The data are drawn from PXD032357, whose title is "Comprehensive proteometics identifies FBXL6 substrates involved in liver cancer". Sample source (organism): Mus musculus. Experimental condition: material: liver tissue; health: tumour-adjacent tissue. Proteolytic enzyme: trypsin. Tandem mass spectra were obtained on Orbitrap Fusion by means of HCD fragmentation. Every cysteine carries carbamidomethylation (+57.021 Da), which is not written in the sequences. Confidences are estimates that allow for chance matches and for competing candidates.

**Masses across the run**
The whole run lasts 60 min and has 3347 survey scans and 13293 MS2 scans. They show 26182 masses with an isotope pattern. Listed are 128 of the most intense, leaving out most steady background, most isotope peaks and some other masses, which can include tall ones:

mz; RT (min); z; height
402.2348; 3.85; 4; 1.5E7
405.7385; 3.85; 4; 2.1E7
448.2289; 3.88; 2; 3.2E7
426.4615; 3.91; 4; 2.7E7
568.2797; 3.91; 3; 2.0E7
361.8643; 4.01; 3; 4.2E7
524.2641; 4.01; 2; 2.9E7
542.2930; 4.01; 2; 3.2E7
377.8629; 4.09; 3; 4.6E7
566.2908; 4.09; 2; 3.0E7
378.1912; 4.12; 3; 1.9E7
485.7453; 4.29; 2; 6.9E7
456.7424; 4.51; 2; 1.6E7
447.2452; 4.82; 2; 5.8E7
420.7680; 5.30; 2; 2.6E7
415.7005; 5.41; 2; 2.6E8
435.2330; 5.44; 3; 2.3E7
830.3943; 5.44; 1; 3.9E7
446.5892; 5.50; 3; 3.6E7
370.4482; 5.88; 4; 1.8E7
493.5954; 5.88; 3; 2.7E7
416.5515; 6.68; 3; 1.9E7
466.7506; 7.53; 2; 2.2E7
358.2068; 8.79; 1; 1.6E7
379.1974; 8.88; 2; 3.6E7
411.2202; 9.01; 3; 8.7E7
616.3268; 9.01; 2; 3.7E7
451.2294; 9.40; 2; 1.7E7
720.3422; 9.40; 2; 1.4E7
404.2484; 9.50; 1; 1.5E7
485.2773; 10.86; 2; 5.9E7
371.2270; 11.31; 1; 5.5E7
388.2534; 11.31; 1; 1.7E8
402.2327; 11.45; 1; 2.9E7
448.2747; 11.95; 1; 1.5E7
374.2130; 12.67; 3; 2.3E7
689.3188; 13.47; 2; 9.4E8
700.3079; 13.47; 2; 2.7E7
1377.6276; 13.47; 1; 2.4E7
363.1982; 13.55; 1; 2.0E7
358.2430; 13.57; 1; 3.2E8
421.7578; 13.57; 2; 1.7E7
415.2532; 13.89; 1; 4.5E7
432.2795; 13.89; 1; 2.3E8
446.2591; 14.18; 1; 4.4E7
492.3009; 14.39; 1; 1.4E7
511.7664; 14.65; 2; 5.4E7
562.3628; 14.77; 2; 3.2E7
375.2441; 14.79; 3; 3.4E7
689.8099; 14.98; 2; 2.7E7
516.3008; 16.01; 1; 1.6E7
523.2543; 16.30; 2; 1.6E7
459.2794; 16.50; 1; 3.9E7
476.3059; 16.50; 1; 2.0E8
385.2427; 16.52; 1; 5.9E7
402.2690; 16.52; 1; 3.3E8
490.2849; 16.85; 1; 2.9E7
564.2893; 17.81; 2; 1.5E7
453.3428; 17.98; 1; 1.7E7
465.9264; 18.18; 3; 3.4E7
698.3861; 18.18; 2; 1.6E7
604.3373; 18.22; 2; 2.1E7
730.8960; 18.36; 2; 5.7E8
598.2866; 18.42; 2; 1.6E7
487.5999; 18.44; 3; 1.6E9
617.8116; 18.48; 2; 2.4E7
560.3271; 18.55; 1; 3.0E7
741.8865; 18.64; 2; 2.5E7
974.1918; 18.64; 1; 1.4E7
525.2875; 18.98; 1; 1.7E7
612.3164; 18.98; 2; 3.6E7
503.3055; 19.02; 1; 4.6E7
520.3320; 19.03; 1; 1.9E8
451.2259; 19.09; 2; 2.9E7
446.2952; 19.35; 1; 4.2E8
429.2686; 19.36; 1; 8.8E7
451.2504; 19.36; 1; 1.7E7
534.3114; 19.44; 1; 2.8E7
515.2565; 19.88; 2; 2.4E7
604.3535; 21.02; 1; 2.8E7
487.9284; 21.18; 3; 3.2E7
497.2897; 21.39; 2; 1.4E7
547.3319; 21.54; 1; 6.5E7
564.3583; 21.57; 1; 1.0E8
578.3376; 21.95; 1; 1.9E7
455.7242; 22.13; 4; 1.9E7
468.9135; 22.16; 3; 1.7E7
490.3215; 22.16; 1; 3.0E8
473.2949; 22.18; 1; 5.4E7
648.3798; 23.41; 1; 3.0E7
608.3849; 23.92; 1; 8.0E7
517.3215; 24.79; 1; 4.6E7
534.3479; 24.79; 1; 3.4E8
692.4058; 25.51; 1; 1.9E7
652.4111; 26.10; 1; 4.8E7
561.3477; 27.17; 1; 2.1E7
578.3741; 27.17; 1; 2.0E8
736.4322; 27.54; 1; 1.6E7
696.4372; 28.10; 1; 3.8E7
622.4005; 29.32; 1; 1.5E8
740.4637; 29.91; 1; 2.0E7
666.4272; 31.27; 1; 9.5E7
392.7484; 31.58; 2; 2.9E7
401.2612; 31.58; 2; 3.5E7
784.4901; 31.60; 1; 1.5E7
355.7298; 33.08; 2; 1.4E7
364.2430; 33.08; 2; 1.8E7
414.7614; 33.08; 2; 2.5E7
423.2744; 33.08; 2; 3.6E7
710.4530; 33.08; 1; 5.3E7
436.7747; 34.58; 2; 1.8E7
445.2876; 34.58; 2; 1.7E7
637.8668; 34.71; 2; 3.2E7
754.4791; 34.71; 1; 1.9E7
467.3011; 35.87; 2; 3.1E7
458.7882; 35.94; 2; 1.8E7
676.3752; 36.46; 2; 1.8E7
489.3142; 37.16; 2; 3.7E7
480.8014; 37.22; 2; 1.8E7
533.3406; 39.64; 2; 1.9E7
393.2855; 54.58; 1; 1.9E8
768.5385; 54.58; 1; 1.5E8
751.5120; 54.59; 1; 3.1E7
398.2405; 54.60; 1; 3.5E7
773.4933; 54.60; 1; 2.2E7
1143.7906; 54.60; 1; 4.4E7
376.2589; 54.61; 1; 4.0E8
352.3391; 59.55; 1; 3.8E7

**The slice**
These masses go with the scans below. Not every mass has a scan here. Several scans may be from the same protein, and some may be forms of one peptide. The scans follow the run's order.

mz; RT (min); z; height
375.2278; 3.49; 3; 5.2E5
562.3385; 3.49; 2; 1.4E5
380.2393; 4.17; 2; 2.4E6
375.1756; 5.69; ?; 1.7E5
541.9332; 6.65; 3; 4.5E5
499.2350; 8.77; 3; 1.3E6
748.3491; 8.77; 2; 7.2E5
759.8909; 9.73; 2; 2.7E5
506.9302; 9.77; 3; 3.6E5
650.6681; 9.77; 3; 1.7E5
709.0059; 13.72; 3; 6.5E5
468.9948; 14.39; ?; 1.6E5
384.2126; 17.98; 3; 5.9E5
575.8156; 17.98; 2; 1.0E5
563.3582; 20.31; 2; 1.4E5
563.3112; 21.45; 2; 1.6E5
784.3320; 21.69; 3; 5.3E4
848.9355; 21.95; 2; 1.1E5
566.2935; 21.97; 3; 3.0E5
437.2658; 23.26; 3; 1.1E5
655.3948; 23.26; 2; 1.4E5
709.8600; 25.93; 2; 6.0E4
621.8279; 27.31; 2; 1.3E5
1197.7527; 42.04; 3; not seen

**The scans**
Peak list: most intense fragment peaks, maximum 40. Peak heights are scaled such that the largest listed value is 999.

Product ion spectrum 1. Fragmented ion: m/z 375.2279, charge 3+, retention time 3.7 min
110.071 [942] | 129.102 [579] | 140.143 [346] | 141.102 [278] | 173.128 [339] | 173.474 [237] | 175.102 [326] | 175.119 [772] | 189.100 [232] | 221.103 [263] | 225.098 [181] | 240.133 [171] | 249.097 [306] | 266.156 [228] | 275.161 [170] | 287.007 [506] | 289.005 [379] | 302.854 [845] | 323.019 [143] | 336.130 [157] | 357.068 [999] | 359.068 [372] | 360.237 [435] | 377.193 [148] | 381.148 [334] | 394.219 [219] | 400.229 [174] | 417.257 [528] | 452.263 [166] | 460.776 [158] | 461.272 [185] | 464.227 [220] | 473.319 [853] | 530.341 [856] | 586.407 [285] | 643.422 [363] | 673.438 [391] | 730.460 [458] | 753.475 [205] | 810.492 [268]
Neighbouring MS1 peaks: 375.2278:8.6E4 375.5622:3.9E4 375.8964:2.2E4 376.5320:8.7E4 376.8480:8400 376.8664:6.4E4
Peptide call: KQHSLLK[+114.0429]R
Confidence: 0.99
Annotated peaks:
110.071	immonium H
175.119	y1
189.100	b3-17^2
240.133	b2-17
377.193	b3-17
394.219	b3
400.229	y2-17
417.257	y2
464.227	b4-17
530.341	y3
643.422	y4
730.460	y5

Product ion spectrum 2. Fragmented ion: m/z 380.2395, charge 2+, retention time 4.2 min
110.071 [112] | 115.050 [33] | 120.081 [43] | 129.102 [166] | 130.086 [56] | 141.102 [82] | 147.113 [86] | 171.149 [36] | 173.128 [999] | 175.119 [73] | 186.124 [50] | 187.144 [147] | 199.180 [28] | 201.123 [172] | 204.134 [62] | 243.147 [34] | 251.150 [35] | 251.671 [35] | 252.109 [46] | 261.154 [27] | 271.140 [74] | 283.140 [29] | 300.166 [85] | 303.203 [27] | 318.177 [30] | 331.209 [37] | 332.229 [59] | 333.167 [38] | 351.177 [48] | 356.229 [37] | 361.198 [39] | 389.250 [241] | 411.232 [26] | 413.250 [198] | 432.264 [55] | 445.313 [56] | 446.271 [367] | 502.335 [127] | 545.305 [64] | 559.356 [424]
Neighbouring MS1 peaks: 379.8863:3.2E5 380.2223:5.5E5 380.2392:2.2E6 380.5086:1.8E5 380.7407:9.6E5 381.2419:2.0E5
Peptide call: SLGLTIR
Confidence: 0.20
Alternatives: SLLGTLR (confidence 0.15)
Different peptides fit this precursor.
Annotated peaks for the leading candidate:
173.128	a2
175.119	y1
201.123	b2
251.671	y4^2
389.250	y3
502.335	y4
559.356	y5

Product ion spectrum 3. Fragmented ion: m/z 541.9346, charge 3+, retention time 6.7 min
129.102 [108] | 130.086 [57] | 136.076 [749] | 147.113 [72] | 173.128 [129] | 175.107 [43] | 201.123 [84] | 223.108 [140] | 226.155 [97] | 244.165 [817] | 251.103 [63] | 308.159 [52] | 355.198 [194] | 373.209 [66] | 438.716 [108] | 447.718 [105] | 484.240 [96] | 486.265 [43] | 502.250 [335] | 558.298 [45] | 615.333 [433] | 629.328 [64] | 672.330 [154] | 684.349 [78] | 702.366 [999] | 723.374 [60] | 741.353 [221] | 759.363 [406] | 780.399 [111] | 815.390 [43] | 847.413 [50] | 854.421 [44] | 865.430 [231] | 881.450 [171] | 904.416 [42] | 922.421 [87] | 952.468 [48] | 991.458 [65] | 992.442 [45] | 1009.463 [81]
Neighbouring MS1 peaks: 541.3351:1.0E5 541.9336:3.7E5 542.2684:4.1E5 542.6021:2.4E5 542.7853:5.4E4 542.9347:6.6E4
Peptide call: KK[+114.0429]DEGSYSLEEPK
Confidence: 0.55
Alternatives: K[+114.0429]KDEGSYSLEEPK (confidence 0.40)
The peaks do not settle the modification site.
Annotated peaks for the leading candidate:
129.102	y1-18
130.086	y1-17
136.076	immonium Y
147.113	y1
173.128	int SL-28
201.123	int SL
223.108	int SY-28
226.155	y2-18
244.165	y2
251.103	int SY
308.159	b4^2
355.198	y3-18
373.209	y3
484.240	y4-18
486.265	b3
502.250	y4
615.333	y5
672.330	b5
684.349	y6-18
702.366	y6
741.353	b6-18
759.363	b6
847.413	y7-18
865.430	y7
904.416	b7-18
922.421	b7
952.468	y8
991.458	b8-18
992.442	b8-17
1009.463	b8

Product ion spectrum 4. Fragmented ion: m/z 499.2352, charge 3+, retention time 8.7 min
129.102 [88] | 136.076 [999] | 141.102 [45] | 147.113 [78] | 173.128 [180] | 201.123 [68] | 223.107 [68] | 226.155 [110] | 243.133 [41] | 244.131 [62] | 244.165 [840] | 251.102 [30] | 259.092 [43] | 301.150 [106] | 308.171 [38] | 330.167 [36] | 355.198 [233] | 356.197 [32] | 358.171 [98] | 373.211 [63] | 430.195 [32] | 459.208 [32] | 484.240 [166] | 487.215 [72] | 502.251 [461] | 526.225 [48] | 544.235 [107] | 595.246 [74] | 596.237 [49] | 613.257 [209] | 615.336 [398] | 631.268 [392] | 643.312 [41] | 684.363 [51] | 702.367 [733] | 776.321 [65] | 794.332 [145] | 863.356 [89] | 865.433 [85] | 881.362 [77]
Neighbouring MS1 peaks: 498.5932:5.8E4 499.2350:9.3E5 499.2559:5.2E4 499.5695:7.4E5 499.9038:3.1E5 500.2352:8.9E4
Peptide call: K[+114.0429]DEGSYSLEEPK
Confidence: 0.99
Annotated peaks:
129.102	y1-18
136.076	immonium Y
147.113	y1
173.128	int SL-28
201.123	int SL
223.107	int SY-28
226.155	y2-18
243.133	int LE
244.165	y2
251.102	int SY
259.092	int EE
308.171	y5^2
330.167	int SLE
355.198	y3-18
358.171	b2
373.211	y3
459.208	int SLEE
484.240	y4-18
487.215	b3
502.251	y4
526.225	b4-18
544.235	b4
613.257	b5-18
615.336	y5
631.268	b5
702.367	y6
776.321	b6-18
794.332	b6
863.356	b7-18
865.433	y7
881.362	b7

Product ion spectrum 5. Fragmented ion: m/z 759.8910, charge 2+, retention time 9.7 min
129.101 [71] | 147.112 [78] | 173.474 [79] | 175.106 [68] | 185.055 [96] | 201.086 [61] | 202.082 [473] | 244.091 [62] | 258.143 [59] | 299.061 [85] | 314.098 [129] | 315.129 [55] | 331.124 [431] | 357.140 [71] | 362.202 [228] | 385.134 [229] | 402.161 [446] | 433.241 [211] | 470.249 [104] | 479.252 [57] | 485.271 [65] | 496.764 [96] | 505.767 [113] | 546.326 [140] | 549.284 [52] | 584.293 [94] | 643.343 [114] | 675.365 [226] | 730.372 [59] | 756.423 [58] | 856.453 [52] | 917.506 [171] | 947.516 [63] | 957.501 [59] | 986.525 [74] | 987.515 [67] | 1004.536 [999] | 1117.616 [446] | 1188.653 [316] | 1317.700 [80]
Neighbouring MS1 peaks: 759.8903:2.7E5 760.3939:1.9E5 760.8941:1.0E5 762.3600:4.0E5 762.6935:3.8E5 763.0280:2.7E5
Peptide call: SNEAISK[+114.0429]ELASQK
Confidence: 0.99
Annotated peaks:
129.101	y1-18
147.112	y1
185.055	b2-17
201.086	int EA
202.082	b2
244.091	int NE
258.143	y2-17
314.098	b3-17
315.129	int NEA
331.124	b3
362.202	y3
385.134	b4-17
402.161	b4
433.241	y4
485.271	int K[+114.0429]EL
546.326	y5
675.365	y6
917.506	y7
986.525	y8-18
987.515	y8-17
1004.536	y8
1117.616	y9
1188.653	y10
1317.700	y11

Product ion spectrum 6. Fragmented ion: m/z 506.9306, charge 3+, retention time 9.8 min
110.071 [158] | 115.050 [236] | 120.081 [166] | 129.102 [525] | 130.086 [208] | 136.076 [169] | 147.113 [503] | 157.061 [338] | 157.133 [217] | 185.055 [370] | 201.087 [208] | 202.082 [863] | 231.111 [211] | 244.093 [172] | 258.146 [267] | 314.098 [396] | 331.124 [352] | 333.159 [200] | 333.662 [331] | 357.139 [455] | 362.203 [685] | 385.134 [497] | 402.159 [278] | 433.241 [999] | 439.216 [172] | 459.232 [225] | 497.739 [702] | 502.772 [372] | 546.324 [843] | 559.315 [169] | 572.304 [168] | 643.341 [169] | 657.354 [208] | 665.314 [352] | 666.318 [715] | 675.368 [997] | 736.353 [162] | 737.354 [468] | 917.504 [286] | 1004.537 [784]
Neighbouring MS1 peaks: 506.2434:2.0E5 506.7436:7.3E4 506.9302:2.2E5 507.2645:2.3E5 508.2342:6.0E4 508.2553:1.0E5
The same neutral mass as scan 5, at another charge and at about the same time. The peaks in common include that scan's b4, y1, y3, y4, y5, y6, y7 and y8.
Peptide call: SNEAISK[+114.0429]ELASQK
Confidence: 0.99
Annotated peaks:
129.102	y1-18
130.086	y1-17
147.113	y1
185.055	b2-17
201.087	int EA
202.082	b2
244.093	int NE
258.146	y2-17
314.098	b3-17
331.124	b3
362.203	y3
385.134	b4-17
402.159	b4
433.241	y4
502.772	y8^2
546.324	y5
559.315	y9^2
572.304	int ISK[+114.0429]E
657.354	y6-18
675.368	y6
917.504	y7
1004.537	y8

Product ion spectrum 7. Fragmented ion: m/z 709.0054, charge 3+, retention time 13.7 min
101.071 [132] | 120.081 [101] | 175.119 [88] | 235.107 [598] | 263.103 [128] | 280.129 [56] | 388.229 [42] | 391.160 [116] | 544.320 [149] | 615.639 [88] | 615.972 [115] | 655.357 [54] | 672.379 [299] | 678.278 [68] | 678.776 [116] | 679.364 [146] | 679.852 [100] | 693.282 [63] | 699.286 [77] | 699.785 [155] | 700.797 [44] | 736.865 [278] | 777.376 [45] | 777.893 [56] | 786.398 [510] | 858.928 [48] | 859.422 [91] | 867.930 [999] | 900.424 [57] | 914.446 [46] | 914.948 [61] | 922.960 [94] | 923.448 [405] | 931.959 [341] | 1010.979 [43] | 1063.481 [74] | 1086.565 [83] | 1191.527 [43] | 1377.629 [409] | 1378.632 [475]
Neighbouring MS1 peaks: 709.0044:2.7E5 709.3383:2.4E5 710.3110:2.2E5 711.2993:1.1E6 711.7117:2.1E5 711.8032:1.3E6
Peptide call: DFQYVDRDGK[+114.0429]DQGVNVR
Confidence: 0.99
Annotated peaks:
101.071	immonium Q
120.081	immonium F
175.119	y1
235.107	a2
263.103	b2
388.229	y3
391.160	b3
544.320	y5
655.357	y6-17
672.379	y6
736.865	y12^2
786.398	y13^2
858.928	y14-18^2
859.422	y14-17^2
867.930	y14^2
922.960	y15-18^2
923.448	y15-17^2
931.959	y15^2
1086.565	y9

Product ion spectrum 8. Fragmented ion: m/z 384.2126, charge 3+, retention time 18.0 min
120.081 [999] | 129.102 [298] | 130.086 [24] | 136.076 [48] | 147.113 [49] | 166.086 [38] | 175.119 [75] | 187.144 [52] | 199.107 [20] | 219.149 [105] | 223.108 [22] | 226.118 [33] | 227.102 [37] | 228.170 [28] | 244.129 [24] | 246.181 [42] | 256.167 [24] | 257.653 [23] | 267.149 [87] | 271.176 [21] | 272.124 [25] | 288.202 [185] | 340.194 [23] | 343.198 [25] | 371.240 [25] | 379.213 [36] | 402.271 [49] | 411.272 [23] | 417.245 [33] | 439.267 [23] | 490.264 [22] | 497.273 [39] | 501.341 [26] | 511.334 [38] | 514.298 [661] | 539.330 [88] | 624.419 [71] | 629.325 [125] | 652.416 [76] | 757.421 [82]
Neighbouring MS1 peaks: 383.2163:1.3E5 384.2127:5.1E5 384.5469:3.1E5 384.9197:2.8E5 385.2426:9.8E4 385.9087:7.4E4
Peptide call: FFVKDPEIR
Confidence: 0.99
Annotated peaks:
120.081	immonium F
175.119	y1
199.107	int PE-28
227.102	int PE
228.170	int VK
244.129	int KD
257.653	y4^2
267.149	a2
271.176	y2-17
288.202	y2
343.198	int VKD
379.213	y6^2
417.245	y3
490.264	int FVKD
497.273	y4-17
514.298	y4
629.325	y5
757.421	y6

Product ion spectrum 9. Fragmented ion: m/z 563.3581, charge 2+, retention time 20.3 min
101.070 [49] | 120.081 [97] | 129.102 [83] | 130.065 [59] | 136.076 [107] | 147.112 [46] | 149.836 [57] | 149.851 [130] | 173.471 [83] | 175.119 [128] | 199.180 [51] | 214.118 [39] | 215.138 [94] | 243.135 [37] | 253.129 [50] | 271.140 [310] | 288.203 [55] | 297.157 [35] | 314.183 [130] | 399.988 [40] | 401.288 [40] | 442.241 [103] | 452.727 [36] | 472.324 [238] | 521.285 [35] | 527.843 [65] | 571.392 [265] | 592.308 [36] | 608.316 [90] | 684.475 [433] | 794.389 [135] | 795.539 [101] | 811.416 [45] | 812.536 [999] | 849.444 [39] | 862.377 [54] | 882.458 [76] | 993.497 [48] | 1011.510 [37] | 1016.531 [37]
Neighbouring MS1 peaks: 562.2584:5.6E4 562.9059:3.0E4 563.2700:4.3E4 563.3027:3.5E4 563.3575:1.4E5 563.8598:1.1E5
Peptide call: AK[+114.0429]QLVALLR
Confidence: 0.99
Annotated peaks:
101.070	immonium Q
175.119	y1
288.203	y2
297.157	b2-17
314.183	b2
401.288	y3
442.241	b3
472.324	y4
527.843	y8^2
571.392	y5
684.475	y6
812.536	y7

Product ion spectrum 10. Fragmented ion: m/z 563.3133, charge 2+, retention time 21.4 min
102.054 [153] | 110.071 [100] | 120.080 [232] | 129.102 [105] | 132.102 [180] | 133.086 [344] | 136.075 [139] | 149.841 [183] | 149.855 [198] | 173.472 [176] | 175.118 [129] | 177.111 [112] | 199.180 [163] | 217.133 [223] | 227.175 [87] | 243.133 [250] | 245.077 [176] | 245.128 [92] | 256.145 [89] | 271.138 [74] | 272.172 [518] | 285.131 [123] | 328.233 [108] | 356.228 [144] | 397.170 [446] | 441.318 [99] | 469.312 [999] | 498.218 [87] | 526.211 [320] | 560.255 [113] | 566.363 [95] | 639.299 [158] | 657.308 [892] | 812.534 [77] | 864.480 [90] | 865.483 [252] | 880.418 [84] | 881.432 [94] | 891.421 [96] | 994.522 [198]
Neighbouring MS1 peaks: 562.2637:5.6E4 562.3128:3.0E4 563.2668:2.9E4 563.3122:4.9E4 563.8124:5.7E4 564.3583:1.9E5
Peptide call: K[+114.0429]LLPPSDEL
Confidence: 0.99
Annotated peaks:
102.054	immonium E
132.102	y1
199.180	int LL-28
227.175	int LL
243.133	y2-18
245.077	int DE
328.233	a2
356.228	b2
397.170	int PPSD
441.318	a3
469.312	b3
526.211	int PPSDE
560.255	y5
566.363	b4
639.299	y6-18
657.308	y6
865.483	b7
994.522	b8

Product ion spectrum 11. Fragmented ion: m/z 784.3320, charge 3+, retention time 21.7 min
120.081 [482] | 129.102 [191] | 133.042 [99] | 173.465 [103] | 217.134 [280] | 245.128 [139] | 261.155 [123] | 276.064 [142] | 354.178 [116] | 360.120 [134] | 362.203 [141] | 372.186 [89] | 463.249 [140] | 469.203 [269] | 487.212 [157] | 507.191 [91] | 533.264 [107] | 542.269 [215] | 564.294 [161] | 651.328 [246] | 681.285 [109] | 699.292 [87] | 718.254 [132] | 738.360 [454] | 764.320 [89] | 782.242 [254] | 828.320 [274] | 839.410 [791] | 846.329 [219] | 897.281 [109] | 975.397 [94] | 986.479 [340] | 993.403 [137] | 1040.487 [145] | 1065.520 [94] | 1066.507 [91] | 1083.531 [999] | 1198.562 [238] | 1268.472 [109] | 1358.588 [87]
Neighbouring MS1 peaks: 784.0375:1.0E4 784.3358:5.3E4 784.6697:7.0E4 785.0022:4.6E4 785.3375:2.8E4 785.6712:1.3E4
Peptide call: EK[+114.0429]DPDM[+15.9949]FCDPFTSSTTTNK
Confidence: 0.99
Annotated peaks:
120.081	immonium F
129.102	y1-18
133.042	immonium C(cam)
217.134	int PF-28
245.128	int PF
261.155	y2
276.064	int CD
354.178	b2-18
360.120	int PDM[+15.9949]
362.203	y3
372.186	b2
463.249	y4
469.203	b3-18
487.212	b3
507.191	int PDM[+15.9949]F
533.264	y10-18^2
542.269	y10^2
564.294	y5
651.328	y6
681.285	b5-18
699.292	b5
738.360	y7
782.242	int PDM[+15.9949]FCD
828.320	b6-18
839.410	y8
846.329	b6
975.397	b7-18
986.479	y9
993.403	b7
1065.520	y10-18
1066.507	y10-17
1083.531	y10
1198.562	y11
1358.588	y12

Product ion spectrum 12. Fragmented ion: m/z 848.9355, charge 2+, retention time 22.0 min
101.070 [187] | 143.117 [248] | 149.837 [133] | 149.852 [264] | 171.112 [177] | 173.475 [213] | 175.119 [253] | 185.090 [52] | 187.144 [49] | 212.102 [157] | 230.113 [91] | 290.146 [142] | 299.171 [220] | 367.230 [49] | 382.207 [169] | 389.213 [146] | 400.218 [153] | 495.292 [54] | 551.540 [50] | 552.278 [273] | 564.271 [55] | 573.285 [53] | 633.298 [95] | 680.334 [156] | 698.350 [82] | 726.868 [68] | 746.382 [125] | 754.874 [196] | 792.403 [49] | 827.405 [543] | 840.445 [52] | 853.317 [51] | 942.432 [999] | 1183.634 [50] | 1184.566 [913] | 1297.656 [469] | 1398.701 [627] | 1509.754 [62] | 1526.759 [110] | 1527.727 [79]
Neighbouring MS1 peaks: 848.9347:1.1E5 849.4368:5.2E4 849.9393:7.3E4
Peptide call: AVQTLK[+114.0429]DFQYVDR
Confidence: 0.99
Annotated peaks:
101.070	immonium Q
143.117	a2
171.112	b2
175.119	y1
212.102	int QT-18
230.113	int QT
290.146	y2
299.171	b3
382.207	b4-18
389.213	y3
400.218	b4
495.292	b5-18
552.278	y4
633.298	int K[+114.0429]DFQ
680.334	y5
754.874	y11-18^2
827.405	y6
942.432	y7
1184.566	y8
1297.656	y9
1398.701	y10
1526.759	y11

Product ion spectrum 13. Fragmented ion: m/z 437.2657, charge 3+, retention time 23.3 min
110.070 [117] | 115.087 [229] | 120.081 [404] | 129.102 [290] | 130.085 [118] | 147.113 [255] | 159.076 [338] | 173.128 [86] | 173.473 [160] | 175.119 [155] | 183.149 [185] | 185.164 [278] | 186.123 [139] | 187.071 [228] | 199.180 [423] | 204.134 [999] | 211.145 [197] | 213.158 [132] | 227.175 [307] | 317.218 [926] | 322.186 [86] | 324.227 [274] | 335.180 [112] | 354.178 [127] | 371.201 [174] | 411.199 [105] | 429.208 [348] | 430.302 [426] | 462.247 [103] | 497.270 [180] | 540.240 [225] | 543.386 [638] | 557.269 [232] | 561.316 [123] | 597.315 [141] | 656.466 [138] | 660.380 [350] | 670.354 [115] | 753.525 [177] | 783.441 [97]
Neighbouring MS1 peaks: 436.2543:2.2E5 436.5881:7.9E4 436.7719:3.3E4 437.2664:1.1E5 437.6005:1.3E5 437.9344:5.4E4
Peptide call: DAK[+114.0429]QPLLIIGK
Confidence: 0.99
Annotated peaks:
129.102	y1-18
130.085	y1-17
147.113	y1
159.076	a2
183.149	int PL-28
186.123	y2-18
187.071	b2
199.180	int LL-28
204.134	y2
211.145	int PL
227.175	int LL
317.218	y3
324.227	int PLL
371.201	int K[+114.0429]Q
411.199	b3-18
429.208	b3
430.302	y4
540.240	b4-17
543.386	y5
557.269	b4
656.466	y6
753.525	y7

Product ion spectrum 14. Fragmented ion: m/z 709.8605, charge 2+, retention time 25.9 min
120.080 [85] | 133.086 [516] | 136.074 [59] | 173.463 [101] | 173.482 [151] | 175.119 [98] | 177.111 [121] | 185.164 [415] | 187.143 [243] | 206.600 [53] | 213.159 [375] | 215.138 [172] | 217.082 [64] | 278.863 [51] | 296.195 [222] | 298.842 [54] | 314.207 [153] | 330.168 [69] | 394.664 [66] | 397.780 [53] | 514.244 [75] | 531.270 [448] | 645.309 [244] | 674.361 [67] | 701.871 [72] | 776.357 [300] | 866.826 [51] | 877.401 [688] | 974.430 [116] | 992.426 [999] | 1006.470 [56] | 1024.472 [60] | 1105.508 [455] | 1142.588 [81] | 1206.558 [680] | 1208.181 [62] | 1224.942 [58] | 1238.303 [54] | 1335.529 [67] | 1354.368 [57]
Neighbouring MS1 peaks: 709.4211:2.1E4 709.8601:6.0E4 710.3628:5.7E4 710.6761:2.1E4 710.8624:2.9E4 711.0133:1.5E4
Peptide call: VLTLDTMNPCVR
Confidence: 0.99
Annotated peaks:
175.119	y1
185.164	a2
187.143	int LT-28
213.159	b2
215.138	int LT
217.082	int DT
296.195	b3-18
314.207	b3
330.168	int TLD
514.244	y4-17
531.270	y4
645.309	y5
776.357	y6
877.401	y7
992.426	y8
1105.508	y9
1206.558	y10

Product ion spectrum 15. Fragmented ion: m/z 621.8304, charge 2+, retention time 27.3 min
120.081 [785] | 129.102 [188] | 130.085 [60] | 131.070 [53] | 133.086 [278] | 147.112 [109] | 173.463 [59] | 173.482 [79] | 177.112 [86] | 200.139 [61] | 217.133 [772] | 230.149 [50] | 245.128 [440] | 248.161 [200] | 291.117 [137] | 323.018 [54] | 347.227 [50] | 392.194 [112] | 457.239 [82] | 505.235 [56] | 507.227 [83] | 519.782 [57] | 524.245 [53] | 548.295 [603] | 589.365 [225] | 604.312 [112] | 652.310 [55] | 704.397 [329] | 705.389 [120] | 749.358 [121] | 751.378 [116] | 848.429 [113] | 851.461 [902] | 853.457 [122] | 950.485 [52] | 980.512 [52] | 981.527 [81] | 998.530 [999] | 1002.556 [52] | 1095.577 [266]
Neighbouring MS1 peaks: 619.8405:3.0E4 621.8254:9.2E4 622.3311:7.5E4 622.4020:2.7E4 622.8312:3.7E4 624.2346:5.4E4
Peptide call: FPFFDK[+114.0429]VTK
Confidence: 0.99
Annotated peaks:
120.081	immonium F
129.102	y1-18
130.085	y1-17
147.112	y1
217.133	a2
230.149	y2-18
245.128	b2
248.161	y2
347.227	y3
392.194	b3
457.239	int DK[+114.0429]V
548.295	y8^2
589.365	y4
604.312	int FDK[+114.0429]V
652.310	int FFDK[+114.0429]
704.397	y5
749.358	int PFFDK[+114.0429]
848.429	int PFFDK[+114.0429]V
851.461	y6
980.512	y7-18
998.530	y7
1095.577	y8

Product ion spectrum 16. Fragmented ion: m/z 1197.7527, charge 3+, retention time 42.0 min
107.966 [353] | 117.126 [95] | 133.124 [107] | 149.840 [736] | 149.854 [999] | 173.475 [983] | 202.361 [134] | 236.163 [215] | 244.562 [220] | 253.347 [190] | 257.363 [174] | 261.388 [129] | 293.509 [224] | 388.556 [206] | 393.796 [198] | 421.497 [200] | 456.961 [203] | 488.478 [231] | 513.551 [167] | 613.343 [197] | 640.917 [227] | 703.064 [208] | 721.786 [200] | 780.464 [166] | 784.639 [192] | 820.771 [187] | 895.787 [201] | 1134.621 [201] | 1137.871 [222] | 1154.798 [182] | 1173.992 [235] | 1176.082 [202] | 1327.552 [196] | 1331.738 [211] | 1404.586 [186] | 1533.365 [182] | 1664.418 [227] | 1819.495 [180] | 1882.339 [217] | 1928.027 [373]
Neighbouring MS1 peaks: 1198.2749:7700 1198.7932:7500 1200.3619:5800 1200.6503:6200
Peptide call: unknown

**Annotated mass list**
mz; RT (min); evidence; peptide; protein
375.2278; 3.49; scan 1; KQHSLLK[+114.0429]R; Rps15
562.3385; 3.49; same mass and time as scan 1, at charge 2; KQHSLLK[+114.0429]R; Rps15
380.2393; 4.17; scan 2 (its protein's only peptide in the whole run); SLGLTIR (only a guess); Whrn, if the peptide is right (rests on one peptide)
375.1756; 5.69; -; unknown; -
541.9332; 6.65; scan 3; KK[+114.0429]DEGSYSLEEPK (site uncertain); Sdc1
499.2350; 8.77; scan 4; K[+114.0429]DEGSYSLEEPK; Sdc1
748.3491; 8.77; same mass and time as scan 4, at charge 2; K[+114.0429]DEGSYSLEEPK; Sdc1
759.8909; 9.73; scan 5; SNEAISK[+114.0429]ELASQK; Hacl1
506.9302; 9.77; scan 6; SNEAISK[+114.0429]ELASQK; Hacl1
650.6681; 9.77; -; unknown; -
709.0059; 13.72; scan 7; DFQYVDRDGK[+114.0429]DQGVNVR; Epn1
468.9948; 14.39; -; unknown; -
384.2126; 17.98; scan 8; FFVKDPEIR; Agxt
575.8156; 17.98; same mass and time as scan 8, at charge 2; FFVKDPEIR; Agxt
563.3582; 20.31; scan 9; AK[+114.0429]QLVALLR; Epn1
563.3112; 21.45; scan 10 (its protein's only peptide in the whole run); K[+114.0429]LLPPSDEL; Abca6 (rests on one peptide)
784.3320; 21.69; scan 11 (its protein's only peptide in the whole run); EK[+114.0429]DPDM[+15.9949]FCDPFTSSTTTNK; Eps15 (rests on one peptide)
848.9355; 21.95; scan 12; AVQTLK[+114.0429]DFQYVDR; Epn1
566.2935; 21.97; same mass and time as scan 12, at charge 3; AVQTLK[+114.0429]DFQYVDR; Epn1
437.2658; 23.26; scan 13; DAK[+114.0429]QPLLIIGK; Hacl1
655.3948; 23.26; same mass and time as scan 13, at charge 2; DAK[+114.0429]QPLLIIGK; Hacl1
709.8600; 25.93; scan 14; VLTLDTMNPCVR; Gpt
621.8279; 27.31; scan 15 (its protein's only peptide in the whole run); FPFFDK[+114.0429]VTK; Cyp2c67 (rests on one peptide)
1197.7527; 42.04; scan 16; unknown; -

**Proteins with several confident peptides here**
- Scans 3 and 4: 2 peptides of Syndecan-1 (Sdc1, P18828). These scans cover residues 281-293 of its 311 residues.
- Scans 5, 6 and 13: 2 peptides of 2-hydroxyacyl-CoA lyase 1 (Hacl1, Q9QXE0). These scans cover residues 215-225 and 362-374 of its 581 residues.
- Scans 7, 9 and 12: 3 peptides of Epsin-1 (Epn1, Q80VP1). These scans cover residues 102-124 and 127-135 of its 575 residues.